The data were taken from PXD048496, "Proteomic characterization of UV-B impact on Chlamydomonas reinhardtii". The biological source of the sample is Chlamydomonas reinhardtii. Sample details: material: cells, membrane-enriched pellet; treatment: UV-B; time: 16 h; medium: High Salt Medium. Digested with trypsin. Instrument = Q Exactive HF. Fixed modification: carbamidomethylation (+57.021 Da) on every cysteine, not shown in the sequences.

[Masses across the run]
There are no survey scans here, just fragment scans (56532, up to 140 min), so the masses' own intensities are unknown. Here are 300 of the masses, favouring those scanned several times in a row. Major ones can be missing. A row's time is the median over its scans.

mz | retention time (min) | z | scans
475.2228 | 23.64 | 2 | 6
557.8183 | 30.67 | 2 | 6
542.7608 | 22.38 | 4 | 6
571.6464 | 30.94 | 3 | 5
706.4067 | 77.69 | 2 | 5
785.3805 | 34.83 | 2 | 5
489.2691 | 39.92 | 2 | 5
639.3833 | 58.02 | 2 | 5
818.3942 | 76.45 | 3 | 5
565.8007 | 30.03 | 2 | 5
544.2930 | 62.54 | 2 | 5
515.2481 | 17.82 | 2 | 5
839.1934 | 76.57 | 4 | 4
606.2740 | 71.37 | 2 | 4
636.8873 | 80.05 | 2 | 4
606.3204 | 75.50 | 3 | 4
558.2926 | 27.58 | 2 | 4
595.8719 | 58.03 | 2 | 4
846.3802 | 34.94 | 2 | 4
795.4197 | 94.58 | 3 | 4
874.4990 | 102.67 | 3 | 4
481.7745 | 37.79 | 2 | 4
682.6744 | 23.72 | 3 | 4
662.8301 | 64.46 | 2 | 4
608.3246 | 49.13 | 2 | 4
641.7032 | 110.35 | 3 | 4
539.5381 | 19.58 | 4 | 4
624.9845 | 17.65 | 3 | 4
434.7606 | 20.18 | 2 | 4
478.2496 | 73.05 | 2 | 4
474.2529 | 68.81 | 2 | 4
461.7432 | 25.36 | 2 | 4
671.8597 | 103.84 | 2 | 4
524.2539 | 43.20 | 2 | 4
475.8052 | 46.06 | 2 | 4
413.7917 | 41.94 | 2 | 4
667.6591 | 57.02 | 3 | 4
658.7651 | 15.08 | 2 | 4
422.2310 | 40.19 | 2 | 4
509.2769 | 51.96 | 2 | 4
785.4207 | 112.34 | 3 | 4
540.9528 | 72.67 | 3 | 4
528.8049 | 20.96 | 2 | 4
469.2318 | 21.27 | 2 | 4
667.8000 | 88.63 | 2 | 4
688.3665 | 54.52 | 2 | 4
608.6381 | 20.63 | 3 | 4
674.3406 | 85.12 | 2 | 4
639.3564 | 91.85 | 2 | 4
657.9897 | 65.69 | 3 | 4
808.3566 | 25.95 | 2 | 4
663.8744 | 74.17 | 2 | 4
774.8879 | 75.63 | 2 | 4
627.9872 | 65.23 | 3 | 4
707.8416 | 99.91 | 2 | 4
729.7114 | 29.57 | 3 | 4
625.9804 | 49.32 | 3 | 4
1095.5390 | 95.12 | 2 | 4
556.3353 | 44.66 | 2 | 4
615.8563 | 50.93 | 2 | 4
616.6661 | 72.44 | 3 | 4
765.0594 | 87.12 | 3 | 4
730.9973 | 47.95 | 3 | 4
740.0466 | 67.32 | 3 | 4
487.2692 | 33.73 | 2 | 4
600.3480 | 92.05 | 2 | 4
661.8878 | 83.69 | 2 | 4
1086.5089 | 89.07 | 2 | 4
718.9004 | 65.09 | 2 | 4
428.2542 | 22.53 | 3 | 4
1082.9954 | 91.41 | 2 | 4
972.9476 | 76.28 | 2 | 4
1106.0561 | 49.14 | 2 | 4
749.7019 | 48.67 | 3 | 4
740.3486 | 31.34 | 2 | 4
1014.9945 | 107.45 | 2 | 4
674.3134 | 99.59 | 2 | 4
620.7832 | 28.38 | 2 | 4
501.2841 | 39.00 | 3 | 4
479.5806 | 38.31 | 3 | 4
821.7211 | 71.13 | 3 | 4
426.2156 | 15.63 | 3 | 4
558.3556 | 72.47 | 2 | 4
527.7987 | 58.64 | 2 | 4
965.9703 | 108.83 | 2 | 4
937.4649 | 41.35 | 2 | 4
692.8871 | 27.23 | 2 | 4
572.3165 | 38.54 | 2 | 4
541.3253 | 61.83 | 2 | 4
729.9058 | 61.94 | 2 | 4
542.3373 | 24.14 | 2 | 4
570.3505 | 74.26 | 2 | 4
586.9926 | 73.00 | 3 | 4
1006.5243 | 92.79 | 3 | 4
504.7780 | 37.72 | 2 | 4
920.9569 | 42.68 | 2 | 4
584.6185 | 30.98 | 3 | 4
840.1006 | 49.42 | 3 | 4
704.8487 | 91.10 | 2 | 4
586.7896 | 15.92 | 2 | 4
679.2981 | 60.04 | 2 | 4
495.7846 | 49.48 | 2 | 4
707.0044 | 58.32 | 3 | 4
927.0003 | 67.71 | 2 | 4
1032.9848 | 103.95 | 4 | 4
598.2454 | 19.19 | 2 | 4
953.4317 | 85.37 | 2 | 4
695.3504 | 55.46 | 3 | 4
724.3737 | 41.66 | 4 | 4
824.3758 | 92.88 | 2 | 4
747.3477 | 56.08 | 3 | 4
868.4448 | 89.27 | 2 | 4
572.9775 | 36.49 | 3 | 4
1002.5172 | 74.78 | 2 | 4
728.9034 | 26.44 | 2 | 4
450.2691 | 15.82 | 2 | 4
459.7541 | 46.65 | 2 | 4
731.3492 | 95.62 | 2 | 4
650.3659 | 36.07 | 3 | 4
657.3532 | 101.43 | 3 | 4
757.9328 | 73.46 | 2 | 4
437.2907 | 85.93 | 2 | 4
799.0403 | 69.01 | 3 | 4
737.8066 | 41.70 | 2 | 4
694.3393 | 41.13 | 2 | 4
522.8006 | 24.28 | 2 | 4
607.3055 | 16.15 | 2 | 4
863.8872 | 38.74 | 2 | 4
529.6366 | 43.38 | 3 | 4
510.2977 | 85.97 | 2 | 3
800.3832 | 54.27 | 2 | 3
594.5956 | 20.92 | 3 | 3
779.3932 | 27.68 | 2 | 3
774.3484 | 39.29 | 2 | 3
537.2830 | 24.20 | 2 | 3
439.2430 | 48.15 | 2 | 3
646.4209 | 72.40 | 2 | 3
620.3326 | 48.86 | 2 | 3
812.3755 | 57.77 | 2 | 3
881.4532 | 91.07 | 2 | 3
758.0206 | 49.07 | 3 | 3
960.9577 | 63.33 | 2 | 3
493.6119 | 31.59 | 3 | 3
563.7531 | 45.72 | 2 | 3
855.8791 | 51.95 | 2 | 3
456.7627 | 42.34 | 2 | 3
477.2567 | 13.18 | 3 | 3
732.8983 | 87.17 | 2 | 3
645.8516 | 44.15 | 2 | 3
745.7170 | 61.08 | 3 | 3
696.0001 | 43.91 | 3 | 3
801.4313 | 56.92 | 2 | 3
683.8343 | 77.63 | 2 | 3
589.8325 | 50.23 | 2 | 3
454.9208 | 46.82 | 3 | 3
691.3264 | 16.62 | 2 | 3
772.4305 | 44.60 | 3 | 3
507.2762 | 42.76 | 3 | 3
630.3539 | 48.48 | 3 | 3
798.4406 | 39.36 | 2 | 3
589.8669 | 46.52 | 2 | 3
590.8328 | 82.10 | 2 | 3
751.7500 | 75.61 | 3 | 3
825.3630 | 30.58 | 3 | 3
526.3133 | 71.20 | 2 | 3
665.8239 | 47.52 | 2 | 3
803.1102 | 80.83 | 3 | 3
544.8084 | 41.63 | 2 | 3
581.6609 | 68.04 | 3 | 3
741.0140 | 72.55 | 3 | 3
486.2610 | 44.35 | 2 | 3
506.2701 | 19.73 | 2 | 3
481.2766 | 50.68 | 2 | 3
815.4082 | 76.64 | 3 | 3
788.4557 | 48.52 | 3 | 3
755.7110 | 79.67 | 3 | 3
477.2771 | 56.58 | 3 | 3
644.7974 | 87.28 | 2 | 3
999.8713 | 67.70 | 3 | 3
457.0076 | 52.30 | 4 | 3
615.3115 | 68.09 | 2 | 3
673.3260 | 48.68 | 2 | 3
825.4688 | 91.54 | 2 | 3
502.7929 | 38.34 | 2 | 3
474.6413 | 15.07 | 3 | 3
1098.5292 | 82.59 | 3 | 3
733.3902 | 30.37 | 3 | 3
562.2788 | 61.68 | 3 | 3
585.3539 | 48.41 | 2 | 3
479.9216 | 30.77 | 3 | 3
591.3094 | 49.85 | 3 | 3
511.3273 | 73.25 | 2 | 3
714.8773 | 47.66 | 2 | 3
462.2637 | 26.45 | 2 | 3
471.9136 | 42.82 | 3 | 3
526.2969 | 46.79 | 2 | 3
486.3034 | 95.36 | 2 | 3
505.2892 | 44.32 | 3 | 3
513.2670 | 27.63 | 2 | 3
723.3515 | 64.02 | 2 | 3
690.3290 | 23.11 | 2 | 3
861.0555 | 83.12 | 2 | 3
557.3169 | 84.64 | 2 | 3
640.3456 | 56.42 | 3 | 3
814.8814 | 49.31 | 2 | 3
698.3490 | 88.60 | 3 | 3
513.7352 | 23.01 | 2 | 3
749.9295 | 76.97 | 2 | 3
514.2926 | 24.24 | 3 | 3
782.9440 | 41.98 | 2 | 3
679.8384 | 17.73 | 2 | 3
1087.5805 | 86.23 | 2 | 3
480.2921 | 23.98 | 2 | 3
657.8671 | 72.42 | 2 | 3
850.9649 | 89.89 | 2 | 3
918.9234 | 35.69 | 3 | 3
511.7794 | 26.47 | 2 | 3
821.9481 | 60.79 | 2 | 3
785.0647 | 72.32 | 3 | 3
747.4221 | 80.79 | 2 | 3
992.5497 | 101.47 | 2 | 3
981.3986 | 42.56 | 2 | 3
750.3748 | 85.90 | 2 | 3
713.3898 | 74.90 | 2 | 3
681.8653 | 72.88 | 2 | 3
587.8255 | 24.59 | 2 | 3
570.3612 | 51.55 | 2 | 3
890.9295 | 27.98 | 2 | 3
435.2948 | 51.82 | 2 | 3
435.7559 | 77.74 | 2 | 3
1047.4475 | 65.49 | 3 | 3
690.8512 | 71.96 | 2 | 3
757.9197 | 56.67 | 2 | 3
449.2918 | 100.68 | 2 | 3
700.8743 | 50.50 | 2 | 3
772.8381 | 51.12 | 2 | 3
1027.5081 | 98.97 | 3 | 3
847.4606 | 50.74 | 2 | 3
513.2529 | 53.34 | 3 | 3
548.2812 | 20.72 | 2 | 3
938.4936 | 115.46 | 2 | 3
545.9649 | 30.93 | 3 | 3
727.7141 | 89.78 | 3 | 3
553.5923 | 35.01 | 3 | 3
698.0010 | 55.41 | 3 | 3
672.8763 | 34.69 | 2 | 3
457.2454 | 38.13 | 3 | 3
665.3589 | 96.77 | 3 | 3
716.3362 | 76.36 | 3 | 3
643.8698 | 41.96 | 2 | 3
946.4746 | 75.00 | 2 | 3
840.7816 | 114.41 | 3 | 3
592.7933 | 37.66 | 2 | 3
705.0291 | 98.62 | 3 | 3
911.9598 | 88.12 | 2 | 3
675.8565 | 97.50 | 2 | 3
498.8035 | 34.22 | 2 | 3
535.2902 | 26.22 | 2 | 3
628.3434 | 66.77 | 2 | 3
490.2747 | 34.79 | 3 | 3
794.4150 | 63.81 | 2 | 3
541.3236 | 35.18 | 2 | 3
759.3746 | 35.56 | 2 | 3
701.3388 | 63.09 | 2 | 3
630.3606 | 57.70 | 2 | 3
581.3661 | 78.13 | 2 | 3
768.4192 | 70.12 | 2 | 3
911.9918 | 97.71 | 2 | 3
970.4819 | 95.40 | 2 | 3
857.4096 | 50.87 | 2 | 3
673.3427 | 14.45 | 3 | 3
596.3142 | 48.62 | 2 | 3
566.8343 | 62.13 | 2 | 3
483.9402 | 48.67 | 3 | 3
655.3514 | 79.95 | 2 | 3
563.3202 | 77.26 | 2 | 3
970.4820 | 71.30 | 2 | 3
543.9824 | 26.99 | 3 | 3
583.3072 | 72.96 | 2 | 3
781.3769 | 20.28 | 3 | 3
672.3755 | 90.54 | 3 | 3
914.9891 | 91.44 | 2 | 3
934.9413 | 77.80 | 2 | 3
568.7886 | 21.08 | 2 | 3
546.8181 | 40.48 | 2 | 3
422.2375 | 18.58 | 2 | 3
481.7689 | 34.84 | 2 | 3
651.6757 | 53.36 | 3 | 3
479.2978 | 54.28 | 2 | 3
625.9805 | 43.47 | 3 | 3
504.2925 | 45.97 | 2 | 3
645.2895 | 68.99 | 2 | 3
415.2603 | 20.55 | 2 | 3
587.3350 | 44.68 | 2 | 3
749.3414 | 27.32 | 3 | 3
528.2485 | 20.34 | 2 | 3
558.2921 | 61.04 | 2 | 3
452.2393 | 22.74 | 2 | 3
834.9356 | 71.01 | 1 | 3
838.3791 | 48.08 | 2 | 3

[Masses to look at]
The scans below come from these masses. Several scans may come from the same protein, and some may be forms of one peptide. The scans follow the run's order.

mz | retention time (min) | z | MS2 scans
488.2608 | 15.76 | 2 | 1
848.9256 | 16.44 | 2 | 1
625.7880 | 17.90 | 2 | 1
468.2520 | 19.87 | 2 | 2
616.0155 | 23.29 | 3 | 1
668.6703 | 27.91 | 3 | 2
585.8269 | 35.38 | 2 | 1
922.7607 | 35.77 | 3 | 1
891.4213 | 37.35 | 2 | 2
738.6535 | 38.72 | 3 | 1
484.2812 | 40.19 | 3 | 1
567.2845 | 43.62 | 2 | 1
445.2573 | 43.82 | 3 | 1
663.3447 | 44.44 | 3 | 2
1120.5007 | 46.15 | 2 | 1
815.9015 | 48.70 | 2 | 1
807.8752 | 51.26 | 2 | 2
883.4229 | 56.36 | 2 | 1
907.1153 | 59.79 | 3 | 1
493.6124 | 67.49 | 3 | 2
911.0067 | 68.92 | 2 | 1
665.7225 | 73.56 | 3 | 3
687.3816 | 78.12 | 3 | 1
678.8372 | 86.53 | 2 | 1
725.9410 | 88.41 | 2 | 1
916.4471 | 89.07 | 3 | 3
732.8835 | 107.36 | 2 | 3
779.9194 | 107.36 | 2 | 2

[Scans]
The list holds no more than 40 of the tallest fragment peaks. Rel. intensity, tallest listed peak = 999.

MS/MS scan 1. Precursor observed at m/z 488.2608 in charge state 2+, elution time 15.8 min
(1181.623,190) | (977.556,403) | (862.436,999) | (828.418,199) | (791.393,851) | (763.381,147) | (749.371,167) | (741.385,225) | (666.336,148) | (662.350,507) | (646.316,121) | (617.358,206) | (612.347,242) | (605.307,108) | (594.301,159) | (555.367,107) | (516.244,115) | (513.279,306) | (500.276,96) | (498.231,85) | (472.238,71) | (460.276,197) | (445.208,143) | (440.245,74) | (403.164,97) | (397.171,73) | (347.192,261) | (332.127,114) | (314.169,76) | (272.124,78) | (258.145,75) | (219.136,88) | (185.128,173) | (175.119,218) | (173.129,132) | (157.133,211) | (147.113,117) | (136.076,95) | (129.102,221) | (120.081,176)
Assignment: LAEAMIAEK, 0.99
Source protein: K Homology domain-containing protein (CHLRE_16g672750v5, A8J3F8)
Matched peaks: 129.102 y1-H2O; 147.113 y1; 157.133 a2; 185.128 b2; 258.145 y2-H2O; 272.124 int(AEA); 314.169 b3; 332.127 int(EAM); 347.192 y3; 403.164 int(AEAM); 445.208 int(EAMI); 460.276 y4; 498.231 b5-H2O; 516.244 b5; 662.350 y6; 791.393 y7; 862.436 y8

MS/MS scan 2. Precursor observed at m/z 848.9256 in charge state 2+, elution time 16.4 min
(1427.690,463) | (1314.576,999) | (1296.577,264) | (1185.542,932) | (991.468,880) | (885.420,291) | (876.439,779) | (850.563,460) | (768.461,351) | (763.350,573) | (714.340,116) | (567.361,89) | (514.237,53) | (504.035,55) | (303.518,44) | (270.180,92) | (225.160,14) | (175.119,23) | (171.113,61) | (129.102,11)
Assignment: VAVIEGHDIGGTCVNR, 0.99
Source protein: Dihydrolipoyl dehydrogenase (CHLRE_01g016514v5, A0A2K3E5S1)
Matched peaks: 171.113 b2; 175.119 y1; 270.180 b3; 714.340 y13^2+; 763.350 y7; 876.439 y8; 991.468 y9; 1185.542 y11; 1296.577 y12-H2O; 1314.576 y12; 1427.690 y13

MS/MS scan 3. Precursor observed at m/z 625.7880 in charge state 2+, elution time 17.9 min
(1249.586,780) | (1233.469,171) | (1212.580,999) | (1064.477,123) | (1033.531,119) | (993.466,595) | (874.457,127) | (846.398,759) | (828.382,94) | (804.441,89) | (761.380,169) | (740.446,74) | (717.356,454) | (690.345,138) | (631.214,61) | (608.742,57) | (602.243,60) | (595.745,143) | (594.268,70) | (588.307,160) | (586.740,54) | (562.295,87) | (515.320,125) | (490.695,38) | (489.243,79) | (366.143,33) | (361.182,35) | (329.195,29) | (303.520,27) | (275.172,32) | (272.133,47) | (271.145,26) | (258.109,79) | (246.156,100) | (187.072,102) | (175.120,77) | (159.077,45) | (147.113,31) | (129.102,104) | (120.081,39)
Assignment: DAAFEEVQDAR, 0.99
Source protein: Uncharacterized protein (CHLRE_12g510850v5, A8IKQ9)
Matched peaks: 120.081 F immonium; 159.077 a2; 175.120 y1; 187.072 b2; 246.156 y2; 258.109 b3; 361.182 y3; 489.243 y4; 588.307 y5; 717.356 y6; 828.382 y7-H2O; 846.398 y7; 993.466 y8

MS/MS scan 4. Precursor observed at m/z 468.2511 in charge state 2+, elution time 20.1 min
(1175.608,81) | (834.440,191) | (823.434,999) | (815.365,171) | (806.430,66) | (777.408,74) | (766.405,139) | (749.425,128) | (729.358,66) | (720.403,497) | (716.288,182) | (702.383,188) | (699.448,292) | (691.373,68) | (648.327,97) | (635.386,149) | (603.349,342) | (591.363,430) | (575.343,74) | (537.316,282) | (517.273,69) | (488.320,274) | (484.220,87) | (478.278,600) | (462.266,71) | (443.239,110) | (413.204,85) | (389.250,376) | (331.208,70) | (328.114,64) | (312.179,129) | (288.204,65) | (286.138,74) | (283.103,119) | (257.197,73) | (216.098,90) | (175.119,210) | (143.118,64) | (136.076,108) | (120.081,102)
Assignment: TNELFVGR, 0.99
Source protein: Photosystem II protein PSBS1 (PSBS1, A8HPM2) (or a close relative)
Matched peaks: 120.081 F immonium; 175.119 y1; 216.098 b2; 328.114 b3-NH3; 331.208 y3; 478.278 y4; 591.363 y5; 720.403 y6; 834.440 y7

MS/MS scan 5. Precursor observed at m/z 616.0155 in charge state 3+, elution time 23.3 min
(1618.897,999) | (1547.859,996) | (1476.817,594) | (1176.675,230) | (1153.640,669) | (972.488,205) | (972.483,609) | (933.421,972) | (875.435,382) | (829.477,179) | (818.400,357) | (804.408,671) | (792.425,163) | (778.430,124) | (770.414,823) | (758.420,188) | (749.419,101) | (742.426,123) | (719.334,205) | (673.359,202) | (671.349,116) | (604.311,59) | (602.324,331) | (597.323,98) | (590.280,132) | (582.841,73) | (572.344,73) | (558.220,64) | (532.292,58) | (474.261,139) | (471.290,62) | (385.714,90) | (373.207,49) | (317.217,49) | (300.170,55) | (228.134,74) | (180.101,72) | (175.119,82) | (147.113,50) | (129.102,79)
Assignment: AGVAAGSRPPVIPAGVAEAR, 0.90
Source protein: Nucleolar GTP-binding protein 1 (CHLRE_10g459500v5, A0A2K3DBT0)
Matched peaks: 175.119 y1; 228.134 b3; 385.714 y8^2+; 602.324 y6; 673.359 y7; 770.414 y8; 792.425 b18-NH3^2+; 1176.675 y12; 1476.817 y15; 1547.859 y16; 1618.897 y17

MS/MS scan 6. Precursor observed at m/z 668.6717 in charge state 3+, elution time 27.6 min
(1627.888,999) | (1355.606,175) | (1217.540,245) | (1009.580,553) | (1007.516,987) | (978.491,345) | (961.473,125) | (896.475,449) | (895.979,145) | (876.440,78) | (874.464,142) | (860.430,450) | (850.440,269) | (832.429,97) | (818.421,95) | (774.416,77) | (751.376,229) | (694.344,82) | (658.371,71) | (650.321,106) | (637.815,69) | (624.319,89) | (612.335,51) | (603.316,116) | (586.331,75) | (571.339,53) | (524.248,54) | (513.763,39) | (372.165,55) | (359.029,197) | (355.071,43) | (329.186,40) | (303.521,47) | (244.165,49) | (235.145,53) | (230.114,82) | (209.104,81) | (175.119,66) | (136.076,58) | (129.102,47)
Assignment: DKAHLSAM[Oxidation]GVQVGAVSFDR, 0.90
Source protein: Dihydrolipoyl dehydrogenase (CHLRE_01g016514v5, A0A2K3E5S1)
Matched peaks: 175.119 y1; 513.763 b10^2+; 524.248 y4; 694.344 y6; 751.376 y7; 832.429 y8-H2O; 850.440 y8; 961.473 y9-NH3; 978.491 y9

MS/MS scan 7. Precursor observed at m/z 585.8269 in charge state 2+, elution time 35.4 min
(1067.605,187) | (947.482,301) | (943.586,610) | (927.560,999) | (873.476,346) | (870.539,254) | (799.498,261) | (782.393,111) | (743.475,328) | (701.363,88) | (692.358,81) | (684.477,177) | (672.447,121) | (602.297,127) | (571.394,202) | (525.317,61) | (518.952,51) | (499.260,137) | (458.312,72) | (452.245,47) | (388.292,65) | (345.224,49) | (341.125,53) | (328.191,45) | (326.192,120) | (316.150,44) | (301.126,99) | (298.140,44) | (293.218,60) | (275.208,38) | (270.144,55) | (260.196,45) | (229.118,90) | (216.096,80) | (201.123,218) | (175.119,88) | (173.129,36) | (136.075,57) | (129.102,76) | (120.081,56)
Assignment: NEGADILIVAR, 0.99
Source protein: Isocitrate lyase (CHLRE_03g149250v5, A0A2K3DVM0)
Matched peaks: 175.119 y1; 216.096 a2; 345.224 y3; 458.312 y4; 571.394 y5; 684.477 y6; 799.498 y7; 870.539 y8; 927.560 y9

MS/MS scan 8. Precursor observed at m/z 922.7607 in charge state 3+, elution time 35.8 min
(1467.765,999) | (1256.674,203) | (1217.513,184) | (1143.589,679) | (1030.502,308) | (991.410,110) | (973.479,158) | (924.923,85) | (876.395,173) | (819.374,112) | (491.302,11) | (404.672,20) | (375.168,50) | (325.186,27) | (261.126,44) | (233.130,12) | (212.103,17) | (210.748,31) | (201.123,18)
Assignment: unassigned

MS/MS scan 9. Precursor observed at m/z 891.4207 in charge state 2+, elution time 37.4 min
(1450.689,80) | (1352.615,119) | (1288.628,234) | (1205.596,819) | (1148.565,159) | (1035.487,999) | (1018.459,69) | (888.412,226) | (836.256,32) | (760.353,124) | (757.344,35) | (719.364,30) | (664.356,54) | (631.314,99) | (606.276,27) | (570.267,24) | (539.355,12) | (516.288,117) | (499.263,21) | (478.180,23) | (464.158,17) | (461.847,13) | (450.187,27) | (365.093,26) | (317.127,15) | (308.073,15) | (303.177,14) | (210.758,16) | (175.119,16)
Assignment: IGVCM[Oxidation]GIFQEDNVQR, 0.99
Source protein: Ribulose bisphosphate carboxylase/oxygenase activase, chloroplastic (P23489)
Matched peaks: 175.119 y1; 303.177 y2; 308.073 int(CM[Oxidation]); 317.127 int(GVC); 365.093 int(CM[Oxidation]G); 464.158 int(GVCM[Oxidation]); 478.180 int(CM[Oxidation]GI); 499.263 y4-NH3; 516.288 y4; 570.267 b6-CH4SO; 631.314 y5; 760.353 y6; 888.412 y7; 1018.459 y8-NH3; 1035.487 y8; 1148.565 y9; 1205.596 y10; 1288.628 y11-CH4SO; 1352.615 y11

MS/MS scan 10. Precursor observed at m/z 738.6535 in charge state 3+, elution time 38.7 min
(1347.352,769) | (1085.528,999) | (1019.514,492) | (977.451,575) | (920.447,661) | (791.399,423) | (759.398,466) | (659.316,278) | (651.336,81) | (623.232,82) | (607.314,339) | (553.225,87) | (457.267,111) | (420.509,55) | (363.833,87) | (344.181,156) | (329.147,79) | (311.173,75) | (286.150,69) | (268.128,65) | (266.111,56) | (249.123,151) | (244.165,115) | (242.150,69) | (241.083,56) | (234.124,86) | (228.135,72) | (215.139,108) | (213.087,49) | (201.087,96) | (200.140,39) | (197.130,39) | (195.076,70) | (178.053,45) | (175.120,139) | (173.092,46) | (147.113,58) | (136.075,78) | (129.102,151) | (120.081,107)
Assignment: no reliable match

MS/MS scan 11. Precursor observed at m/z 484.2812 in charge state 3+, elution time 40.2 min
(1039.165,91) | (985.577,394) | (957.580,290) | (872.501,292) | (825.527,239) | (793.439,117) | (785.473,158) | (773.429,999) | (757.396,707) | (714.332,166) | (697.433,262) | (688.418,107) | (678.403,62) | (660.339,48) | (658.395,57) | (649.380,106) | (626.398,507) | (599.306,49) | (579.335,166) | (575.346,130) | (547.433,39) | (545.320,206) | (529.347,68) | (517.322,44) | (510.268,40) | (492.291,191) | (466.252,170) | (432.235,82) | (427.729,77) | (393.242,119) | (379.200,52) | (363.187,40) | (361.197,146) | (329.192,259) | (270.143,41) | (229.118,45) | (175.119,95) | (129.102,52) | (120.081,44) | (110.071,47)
Assignment: RQFIIDVLHPGR, 0.99
Source protein: 40S ribosomal protein S24 (CHLRE_10g456200v5, A8I0I1)
Matched peaks: 110.071 H immonium; 120.081 F immonium; 175.119 y1; 229.118 int(ID); 329.192 y3; 432.235 b3; 466.252 y4; 517.322 a4; 545.320 b4; 579.335 y5; 678.403 y6; 773.429 b6; 872.501 b7; 957.580 a8; 985.577 b8

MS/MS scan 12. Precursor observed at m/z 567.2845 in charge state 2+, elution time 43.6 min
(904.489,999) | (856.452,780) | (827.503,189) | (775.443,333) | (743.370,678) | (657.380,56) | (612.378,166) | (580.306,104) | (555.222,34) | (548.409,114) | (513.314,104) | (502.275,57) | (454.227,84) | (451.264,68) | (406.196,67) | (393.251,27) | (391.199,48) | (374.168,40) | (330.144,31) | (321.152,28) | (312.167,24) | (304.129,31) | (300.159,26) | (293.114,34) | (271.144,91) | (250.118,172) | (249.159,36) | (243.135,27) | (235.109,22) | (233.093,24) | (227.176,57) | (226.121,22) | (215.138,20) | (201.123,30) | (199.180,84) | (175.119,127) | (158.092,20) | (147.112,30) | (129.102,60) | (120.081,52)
Assignment: NYLYELYR, 0.99
Source protein: Uncharacterized protein (CHLRE_12g510850v5, A8IKQ9)
Matched peaks: 158.092 y1-NH3; 175.119 y1; 215.138 int(EL-CO); 243.135 int(EL); 250.118 a2; 293.114 int(YE); 321.152 y2-NH3; 374.168 b3-NH3; 391.199 b3; 406.196 int(LYE); 451.264 y3; 580.306 y4; 743.370 y5; 856.452 y6

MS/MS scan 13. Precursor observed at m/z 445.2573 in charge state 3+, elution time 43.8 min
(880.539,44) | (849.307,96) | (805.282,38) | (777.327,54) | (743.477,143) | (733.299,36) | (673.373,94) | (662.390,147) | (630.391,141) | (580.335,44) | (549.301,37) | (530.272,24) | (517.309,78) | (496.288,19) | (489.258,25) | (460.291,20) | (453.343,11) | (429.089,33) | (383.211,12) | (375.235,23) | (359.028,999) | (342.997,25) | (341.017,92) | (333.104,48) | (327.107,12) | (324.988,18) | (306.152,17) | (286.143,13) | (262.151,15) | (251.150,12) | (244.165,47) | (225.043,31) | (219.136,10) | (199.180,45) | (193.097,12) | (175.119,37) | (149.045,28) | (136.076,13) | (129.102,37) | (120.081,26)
Assignment: GVEPAHLLGALTR, 0.99
Source protein: ADP-ribosylhydrolase ARH3 (CHLRE_07g353230v5, A0A2K3DLI2)
Matched peaks: 129.102 a2; 175.119 y1; 286.143 b3; 460.291 y4; 517.309 y5; 580.335 b12^2+; 630.391 y6; 743.477 y7; 880.539 y8

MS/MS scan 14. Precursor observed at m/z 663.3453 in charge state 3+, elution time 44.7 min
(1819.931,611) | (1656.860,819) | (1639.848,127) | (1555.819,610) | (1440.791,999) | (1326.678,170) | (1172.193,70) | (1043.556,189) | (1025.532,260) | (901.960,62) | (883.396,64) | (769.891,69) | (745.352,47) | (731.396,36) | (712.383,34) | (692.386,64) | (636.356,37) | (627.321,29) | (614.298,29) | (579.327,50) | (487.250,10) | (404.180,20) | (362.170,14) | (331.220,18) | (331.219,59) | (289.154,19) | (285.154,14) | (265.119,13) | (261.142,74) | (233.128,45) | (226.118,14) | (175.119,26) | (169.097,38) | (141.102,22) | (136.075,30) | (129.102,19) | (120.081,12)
Assignment: APYTN[Deamidated]GLNLPAIGSATDRR, 0.85
Source protein: Dihydrolipoyl dehydrogenase (CHLRE_01g016514v5, A0A2K3E5S1)
Matched peaks: 136.075 Y immonium; 141.102 a2; 169.097 b2; 175.119 y1; 265.119 int(YT); 285.154 int(GLN); 331.220 y2; 362.170 int(PYT); 692.386 y13^2+; 712.383 y14-NH3^2+; 745.352 y7-NH3; 901.960 y17-NH3^2+; 1043.556 y10; 1440.791 y14; 1555.819 y15; 1639.848 y16-NH3; 1656.860 y16; 1819.931 y17

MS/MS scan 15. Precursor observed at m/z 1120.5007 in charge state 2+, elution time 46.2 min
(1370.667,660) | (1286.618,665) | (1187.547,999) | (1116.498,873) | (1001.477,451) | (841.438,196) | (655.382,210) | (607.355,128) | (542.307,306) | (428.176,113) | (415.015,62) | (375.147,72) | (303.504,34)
Assignment: SGETAFDVM[Oxidation]VADCGELPAGAAR, 0.90
Source protein: Peptidyl-prolyl cis-trans isomerase (CHLRE_13g588100v5, A8HUU9)
Matched peaks: 375.147 b4; 428.176 b5-H2O; 542.307 y6; 655.382 y7; 841.438 y9; 1001.477 y10; 1116.498 y11; 1187.547 y12; 1286.618 y13

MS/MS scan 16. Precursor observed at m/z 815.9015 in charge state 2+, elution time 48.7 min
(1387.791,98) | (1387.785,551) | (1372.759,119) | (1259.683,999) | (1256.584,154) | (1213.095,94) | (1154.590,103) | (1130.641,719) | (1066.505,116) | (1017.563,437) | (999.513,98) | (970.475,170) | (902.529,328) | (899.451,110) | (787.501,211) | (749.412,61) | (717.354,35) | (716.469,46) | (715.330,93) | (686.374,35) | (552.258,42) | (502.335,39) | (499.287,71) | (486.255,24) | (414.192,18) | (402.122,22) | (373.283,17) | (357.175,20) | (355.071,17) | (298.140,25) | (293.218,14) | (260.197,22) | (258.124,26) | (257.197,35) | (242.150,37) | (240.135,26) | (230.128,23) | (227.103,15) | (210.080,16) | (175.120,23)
Assignment: YSPEALAALYGSSSSK, 0.90
Source protein: AAA+ ATPase domain-containing protein (CHLRE_17g739752v5, A0A2K3CRM9)
Matched peaks: 552.258 y6; 715.330 y7; 899.451 y9; 970.475 y10; 1154.590 y12
Probably mixed in: LQKELDDATLLLTR, charge 2, m/z 814.96; its peaks: 175.120 y1; 242.150 b2; 499.287 b4; 502.335 y4; 787.501 y7; 902.529 y8; 1130.641 y10; 1259.683 y11

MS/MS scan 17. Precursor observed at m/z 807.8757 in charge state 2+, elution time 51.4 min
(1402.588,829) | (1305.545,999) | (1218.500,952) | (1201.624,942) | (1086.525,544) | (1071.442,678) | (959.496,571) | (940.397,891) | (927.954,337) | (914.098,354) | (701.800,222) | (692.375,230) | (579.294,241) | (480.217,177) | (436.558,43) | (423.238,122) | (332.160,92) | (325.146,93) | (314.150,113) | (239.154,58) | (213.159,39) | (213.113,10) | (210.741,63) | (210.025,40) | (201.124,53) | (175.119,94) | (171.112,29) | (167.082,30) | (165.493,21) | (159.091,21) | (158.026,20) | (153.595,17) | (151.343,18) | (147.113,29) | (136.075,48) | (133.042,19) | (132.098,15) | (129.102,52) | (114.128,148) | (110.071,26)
Assignment: VIPSFMCQGGDFTR, 0.99
Source protein: Peptidyl-prolyl cis-trans isomerase (CHLRE_13g588100v5, A8HUU9)
Matched peaks: 133.042 C(cam) immonium; 175.119 y1; 213.159 b2; 314.150 int(PSF-H2O); 332.160 int(PSF); 423.238 y3; 701.800 y12^2+; 940.397 y8; 1071.442 y9; 1218.500 y10; 1305.545 y11; 1402.588 y12

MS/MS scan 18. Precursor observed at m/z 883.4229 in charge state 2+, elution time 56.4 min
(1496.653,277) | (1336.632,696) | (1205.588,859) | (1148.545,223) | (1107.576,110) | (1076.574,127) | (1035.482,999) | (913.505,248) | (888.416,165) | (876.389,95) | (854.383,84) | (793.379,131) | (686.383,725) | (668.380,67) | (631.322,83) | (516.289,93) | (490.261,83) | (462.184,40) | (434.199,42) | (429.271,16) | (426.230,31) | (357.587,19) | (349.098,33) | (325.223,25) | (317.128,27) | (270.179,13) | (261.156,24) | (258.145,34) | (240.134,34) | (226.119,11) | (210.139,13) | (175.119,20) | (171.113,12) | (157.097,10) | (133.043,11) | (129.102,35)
Against scan 9, this peptide measures about 16.00 Da lighter. The peaks in common include scan 9's y1, y4, y5, y7, y8 and y10. Shifted by that mass: that scan's y11 to 1336.632.
Assignment: IGVCMGIFQEDNVQR, 0.99
Source protein: Ribulose bisphosphate carboxylase/oxygenase activase, chloroplastic (P23489)
Matched peaks: 133.043 C(cam) immonium; 171.113 b2; 175.119 y1; 270.179 b3; 317.128 int(GVC); 349.098 int(CMG); 462.184 int(CMGI); 516.289 y4; 631.322 y5; 888.416 y7; 1035.482 y8; 1205.588 y10; 1336.632 y11; 1496.653 y12
Probably mixed in: GVTIGNFYGGIPVTQNK, charge 2, m/z 882.97; its peaks: 157.097 b2; 258.145 b3; 261.156 y2; 490.261 y4; 686.383 y6; 913.505 y9; 1076.574 y10

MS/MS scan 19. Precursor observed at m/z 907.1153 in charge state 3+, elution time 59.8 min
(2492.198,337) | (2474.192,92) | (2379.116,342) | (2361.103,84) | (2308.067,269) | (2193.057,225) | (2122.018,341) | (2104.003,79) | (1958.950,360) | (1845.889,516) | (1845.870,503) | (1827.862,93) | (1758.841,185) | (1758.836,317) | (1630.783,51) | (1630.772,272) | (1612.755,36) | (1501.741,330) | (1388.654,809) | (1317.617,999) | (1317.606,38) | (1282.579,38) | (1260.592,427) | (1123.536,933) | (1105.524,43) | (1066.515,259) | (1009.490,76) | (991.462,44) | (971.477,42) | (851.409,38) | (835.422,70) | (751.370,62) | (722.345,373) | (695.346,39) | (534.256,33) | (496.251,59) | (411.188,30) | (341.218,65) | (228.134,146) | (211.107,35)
Assignment: VQLADAYLSGAELAGHGGSSLPEAYSR, 0.99
Source protein: Ribulose bisphosphate carboxylase/oxygenase activase, chloroplastic (P23489)
Matched peaks: 211.107 b2-NH3; 228.134 b2; 341.218 b3; 496.251 y4; 722.345 y6; 751.370 y15^2+; 835.422 y7; 851.409 y17^2+; 971.477 y20-NH3^2+; 1009.490 y9; 1066.515 y10; 1105.524 y11-H2O; 1123.536 y11; 1260.592 y12; 1317.617 y13; 1388.654 y14; 1501.741 y15; 1612.755 y16-H2O; 1630.783 y16; 1758.841 y18; 1827.862 y19-H2O; 1845.870 y19; 1958.950 y20; 2104.003 y21-H2O; 2122.018 y21; 2193.057 y22; 2308.067 y23; 2361.103 y24-H2O; 2379.116 y24; 2474.192 y25-H2O; 2492.198 y25

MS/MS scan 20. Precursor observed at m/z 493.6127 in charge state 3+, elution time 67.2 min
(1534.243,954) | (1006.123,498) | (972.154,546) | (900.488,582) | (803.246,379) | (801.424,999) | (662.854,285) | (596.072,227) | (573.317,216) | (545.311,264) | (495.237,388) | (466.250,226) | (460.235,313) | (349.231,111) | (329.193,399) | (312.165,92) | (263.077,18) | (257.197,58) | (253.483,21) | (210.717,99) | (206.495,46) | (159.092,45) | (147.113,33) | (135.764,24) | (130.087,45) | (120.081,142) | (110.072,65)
Against scan 11, the neutral mass is about 27.99 Da heavier. Shared peaks include scan 11's y3 and y4. Moved by the same mass: scan 11's b3 to 460.235, b4 to 573.317, b6 to 801.424, b7 to 900.488.
Assignment: [Formyl]-RQFIIDVLHPGR, 0.65
Source protein: 40S ribosomal protein S24 (CHLRE_10g456200v5, A8I0I1), if the peptide is right
Matched peaks: 110.072 H immonium; 120.081 F immonium; 312.165 y3-NH3; 329.193 y3; 460.235 b3; 466.250 y4; 573.317 b4; 801.424 b6; 900.488 b7

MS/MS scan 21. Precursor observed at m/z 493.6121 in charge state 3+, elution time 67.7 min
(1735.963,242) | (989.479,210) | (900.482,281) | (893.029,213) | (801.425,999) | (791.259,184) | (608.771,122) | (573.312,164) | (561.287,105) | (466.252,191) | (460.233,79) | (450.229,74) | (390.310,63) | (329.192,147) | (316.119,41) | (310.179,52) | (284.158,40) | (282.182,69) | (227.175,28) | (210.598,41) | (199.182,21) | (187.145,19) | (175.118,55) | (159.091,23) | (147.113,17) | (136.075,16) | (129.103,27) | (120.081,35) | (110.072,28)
Compared with scan 11, this peptide measures about 27.99 Da heavier. Shared peaks include scan 11's y1, y3 and y4. Shifted by that mass: that scan's b3 to 460.233, b4 to 573.312, b6 to 801.425, b7 to 900.482.
Assignment: [Formyl]-RQFIIDVLHPGR, 0.85
Source protein: 40S ribosomal protein S24 (CHLRE_10g456200v5, A8I0I1)
Matched peaks: 110.072 H immonium; 120.081 F immonium; 175.118 y1; 199.182 int(II-CO); 227.175 int(II); 329.192 y3; 460.233 b3; 466.252 y4; 573.312 b4; 801.425 b6; 900.482 b7

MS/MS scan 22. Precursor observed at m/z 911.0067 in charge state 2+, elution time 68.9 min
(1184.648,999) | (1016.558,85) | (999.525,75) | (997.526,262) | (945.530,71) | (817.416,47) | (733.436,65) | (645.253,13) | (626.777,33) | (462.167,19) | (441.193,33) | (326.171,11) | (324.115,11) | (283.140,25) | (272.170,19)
Assignment: LAGPGQLPAAPDGVALAFR, 0.60
Source protein: AAA+ ATPase domain-containing protein (CHLRE_17g739752v5, A0A2K3CRM9), if the peptide is right
Matched peaks: 283.140 int(PGQ); 733.436 y7; 945.530 y9; 999.525 y10-NH3; 1016.558 y10; 1184.648 y12

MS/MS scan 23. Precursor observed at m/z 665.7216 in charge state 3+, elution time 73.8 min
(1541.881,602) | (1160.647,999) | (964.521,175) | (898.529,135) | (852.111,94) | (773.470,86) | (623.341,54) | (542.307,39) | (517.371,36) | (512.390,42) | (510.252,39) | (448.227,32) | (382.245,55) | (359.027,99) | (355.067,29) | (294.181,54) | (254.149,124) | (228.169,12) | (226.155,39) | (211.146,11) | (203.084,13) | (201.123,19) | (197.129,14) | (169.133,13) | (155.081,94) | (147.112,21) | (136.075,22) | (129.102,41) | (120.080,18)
Assignment: VTPGVPGVKPVVIELTDFK, 0.90
Source protein: Dihydrolipoyl dehydrogenase (CHLRE_01g016514v5, A0A2K3E5S1)
Matched peaks: 120.080 F immonium; 129.102 y1-H2O; 147.112 y1; 155.081 int(PG); 169.133 int(VP-CO); 197.129 int(VP); 201.123 b2; 226.155 int(KP); 228.169 int(VK); 254.149 int(PGV); 294.181 y2; 382.245 int(PGVK); 510.252 y4; 623.341 y5; 964.521 y8; 1160.647 y10; 1541.881 y14

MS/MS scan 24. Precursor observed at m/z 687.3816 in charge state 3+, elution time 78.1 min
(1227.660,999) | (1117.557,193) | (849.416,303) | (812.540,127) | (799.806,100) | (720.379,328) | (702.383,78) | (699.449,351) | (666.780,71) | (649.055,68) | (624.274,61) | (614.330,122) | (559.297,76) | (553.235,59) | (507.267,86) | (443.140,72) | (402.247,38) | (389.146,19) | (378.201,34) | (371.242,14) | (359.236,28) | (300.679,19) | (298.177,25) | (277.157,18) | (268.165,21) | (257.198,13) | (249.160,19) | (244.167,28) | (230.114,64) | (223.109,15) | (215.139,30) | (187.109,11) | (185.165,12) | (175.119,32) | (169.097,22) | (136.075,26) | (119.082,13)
Assignment: TQLTLYLPDDDVGAILGKK, 0.60
Source protein: K Homology domain-containing protein (CHLRE_16g672750v5, A8J3F8), if the peptide is right
Matched peaks: 136.075 Y immonium; 215.139 int(LT); 230.114 b2; 249.160 int(LY-CO); 257.198 y2-H2O; 277.157 int(LY); 378.201 int(TLY); 443.140 int(PDDD); 614.330 y12^2+; 702.383 b6-H2O; 720.379 b6; 1227.660 y12

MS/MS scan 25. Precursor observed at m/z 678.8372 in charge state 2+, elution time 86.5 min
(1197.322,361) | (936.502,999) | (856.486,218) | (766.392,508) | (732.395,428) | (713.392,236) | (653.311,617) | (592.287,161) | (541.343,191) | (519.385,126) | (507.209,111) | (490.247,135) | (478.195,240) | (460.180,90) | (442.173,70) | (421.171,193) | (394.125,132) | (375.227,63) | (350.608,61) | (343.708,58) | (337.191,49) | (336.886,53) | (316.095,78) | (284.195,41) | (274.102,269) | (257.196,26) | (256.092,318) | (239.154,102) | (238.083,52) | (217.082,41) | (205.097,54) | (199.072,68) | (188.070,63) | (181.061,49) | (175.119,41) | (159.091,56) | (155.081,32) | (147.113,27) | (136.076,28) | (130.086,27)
Assignment: [Formyl]-STGFGLIYDDLK, 0.90
Source protein: 40S ribosomal protein S24 (CHLRE_10g456200v5, A8I0I1)
Matched peaks: 130.086 y1-NH3; 136.076 Y immonium; 147.113 y1; 199.072 b2-H2O; 205.097 int(GF); 217.082 b2; 256.092 b3-H2O; 274.102 b3; 284.195 int(GLI); 375.227 y3; 394.125 int(YDD); 421.171 b4; 460.180 b5-H2O; 478.195 b5; 490.247 y4; 507.209 int(IYDD); 653.311 y5; 766.392 y6; 936.502 y8

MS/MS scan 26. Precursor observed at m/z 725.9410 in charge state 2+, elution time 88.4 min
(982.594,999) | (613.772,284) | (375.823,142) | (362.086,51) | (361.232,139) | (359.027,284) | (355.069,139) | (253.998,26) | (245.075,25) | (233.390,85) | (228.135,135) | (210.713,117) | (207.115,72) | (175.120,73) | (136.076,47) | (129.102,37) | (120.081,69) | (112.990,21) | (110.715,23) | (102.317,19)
Assignment: unidentified

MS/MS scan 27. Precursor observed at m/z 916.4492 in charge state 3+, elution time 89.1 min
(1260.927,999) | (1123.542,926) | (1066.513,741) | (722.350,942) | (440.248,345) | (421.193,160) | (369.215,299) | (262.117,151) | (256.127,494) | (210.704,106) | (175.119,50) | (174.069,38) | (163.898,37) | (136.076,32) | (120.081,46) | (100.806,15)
Assignment: [Formyl]-VQLADAYLSGAELAGHGGSSLPEAYSR, 0.40
Source protein: Ribulose bisphosphate carboxylase/oxygenase activase, chloroplastic (P23489), if the peptide is right
Matched peaks: 136.076 Y immonium; 175.119 y1; 256.127 b2; 369.215 b3; 440.248 b4; 722.350 y6; 1066.513 y10; 1123.542 y11

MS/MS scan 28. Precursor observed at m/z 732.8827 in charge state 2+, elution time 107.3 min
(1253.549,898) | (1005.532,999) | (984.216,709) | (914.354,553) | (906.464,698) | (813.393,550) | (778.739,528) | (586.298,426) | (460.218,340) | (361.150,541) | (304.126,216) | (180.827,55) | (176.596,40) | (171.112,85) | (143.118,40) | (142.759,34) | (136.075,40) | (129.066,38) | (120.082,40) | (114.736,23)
Assignment: [Formyl]-FQGVVSQLFQQR, 0.40
Source protein: ATP-dependent Clp protease proteolytic subunit (CHLRE_12g486100v5, A8IL21), if the peptide is right
Matched peaks: 120.082 F immonium; 304.126 b2; 361.150 b3; 460.218 b4; 906.464 y7; 1005.532 y8

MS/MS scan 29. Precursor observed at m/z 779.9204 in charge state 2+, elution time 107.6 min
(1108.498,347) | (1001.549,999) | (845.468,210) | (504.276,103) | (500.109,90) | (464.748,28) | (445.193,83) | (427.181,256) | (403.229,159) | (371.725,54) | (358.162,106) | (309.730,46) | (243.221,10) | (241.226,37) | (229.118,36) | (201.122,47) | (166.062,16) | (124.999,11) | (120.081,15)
Assignment: [Formyl]-SLESIGVDILTGQAK, 0.85
Source protein: Dihydrolipoyl dehydrogenase (CHLRE_01g016514v5, A0A2K3E5S1)
Matched peaks: 201.122 a2; 229.118 b2; 358.162 b3; 403.229 y4; 427.181 b4-H2O; 445.193 b4; 504.276 y5; 845.468 y8; 1001.549 y10

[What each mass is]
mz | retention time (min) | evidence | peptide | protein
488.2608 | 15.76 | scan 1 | LAEAMIAEK | K Homology domain-containing protein (A8J3F8)
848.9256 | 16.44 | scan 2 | VAVIEGHDIGGTCVNR | Dihydrolipoyl dehydrogenase (A0A2K3E5S1)
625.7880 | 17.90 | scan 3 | DAAFEEVQDAR | Uncharacterized protein (A8IKQ9)
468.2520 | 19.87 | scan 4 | TNELFVGR | PSBS1 (or a close relative)
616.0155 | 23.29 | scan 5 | AGVAAGSRPPVIPAGVAEAR | Nucleolar GTP-binding protein 1 (A0A2K3DBT0)
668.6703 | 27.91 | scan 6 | DKAHLSAM[Oxidation]GVQVGAVSFDR | Dihydrolipoyl dehydrogenase (A0A2K3E5S1)
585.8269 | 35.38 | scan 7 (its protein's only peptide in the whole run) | NEGADILIVAR | Isocitrate lyase (A0A2K3DVM0) (rests on one peptide)
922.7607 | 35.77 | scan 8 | unknown | -
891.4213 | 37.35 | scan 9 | IGVCM[Oxidation]GIFQEDNVQR | Ribulose bisphosphate carboxylase/oxygenase activase, chloroplastic (P23489)
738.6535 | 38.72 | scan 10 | unknown | -
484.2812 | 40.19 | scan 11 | RQFIIDVLHPGR | 40S ribosomal protein S24 (A8I0I1)
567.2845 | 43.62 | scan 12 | NYLYELYR | Uncharacterized protein (A8IKQ9)
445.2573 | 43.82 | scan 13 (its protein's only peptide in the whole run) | GVEPAHLLGALTR | ADP-ribosylhydrolase ARH3 (A0A2K3DLI2) (rests on one peptide)
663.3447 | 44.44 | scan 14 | APYTN[Deamidated]GLNLPAIGSATDRR | Dihydrolipoyl dehydrogenase (A0A2K3E5S1)
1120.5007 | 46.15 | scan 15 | SGETAFDVM[Oxidation]VADCGELPAGAAR | Peptidyl-prolyl cis-trans isomerase (A8HUU9)
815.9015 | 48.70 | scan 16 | YSPEALAALYGSSSSK | AAA+ ATPase domain-containing protein (A0A2K3CRM9)
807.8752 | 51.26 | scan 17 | VIPSFMCQGGDFTR | Peptidyl-prolyl cis-trans isomerase (A8HUU9)
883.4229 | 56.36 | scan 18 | IGVCMGIFQEDNVQR | Ribulose bisphosphate carboxylase/oxygenase activase, chloroplastic (P23489)
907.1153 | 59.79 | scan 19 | VQLADAYLSGAELAGHGGSSLPEAYSR | Ribulose bisphosphate carboxylase/oxygenase activase, chloroplastic (P23489)
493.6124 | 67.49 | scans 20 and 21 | [Formyl]-RQFIIDVLHPGR | 40S ribosomal protein S24 (A8I0I1)
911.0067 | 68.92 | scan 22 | LAGPGQLPAAPDGVALAFR (uncertain) | AAA+ ATPase domain-containing protein (A0A2K3CRM9), if the peptide is right
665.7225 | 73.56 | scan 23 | VTPGVPGVKPVVIELTDFK | Dihydrolipoyl dehydrogenase (A0A2K3E5S1)
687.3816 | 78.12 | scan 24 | TQLTLYLPDDDVGAILGKK (uncertain) | K Homology domain-containing protein (A8J3F8), if the peptide is right
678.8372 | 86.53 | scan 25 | [Formyl]-STGFGLIYDDLK | 40S ribosomal protein S24 (A8I0I1)
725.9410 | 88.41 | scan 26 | unknown | -
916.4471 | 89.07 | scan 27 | [Formyl]-VQLADAYLSGAELAGHGGSSLPEAYSR (only a guess) | Ribulose bisphosphate carboxylase/oxygenase activase, chloroplastic (P23489), if the peptide is right
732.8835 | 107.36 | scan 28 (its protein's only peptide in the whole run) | [Formyl]-FQGVVSQLFQQR (only a guess) | ATP-dependent Clp protease proteolytic subunit (A8IL21), if the peptide is right (rests on one peptide)
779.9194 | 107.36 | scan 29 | [Formyl]-SLESIGVDILTGQAK | Dihydrolipoyl dehydrogenase (A0A2K3E5S1)

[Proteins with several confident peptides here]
- Scans 2, 6, 14, 23 and 29: 5 peptides of Dihydrolipoyl dehydrogenase (CHLRE_01g016514v5, A0A2K3E5S1). These scans cover residues 110-125, 145-163, 184-198, 326-344 and 364-382 of its 585 residues.
- Scans 3 and 12: 2 peptides of Uncharacterized protein (CHLRE_12g510850v5, A8IKQ9). These scans cover residues 89-107 of its 279 residues.
- Scans 9, 18 and 19: 2 peptides of Ribulose bisphosphate carboxylase/oxygenase activase, chloroplastic (P23489). These scans cover residues 286-300 and 382-408 of its 408 residues. Scan 27 may belong here too.
- Scans 11, 21 and 25: 2 peptides of 40S ribosomal protein S24 (CHLRE_10g456200v5, A8I0I1). These scans cover residues 22-33 and 71-82 of its 131 residues. Scan 20 may belong here too.
- Scans 15 and 17: 2 peptides of Peptidyl-prolyl cis-trans isomerase (CHLRE_13g588100v5, A8HUU9). These scans cover residues 90-103 and 183-204 of its 280 residues.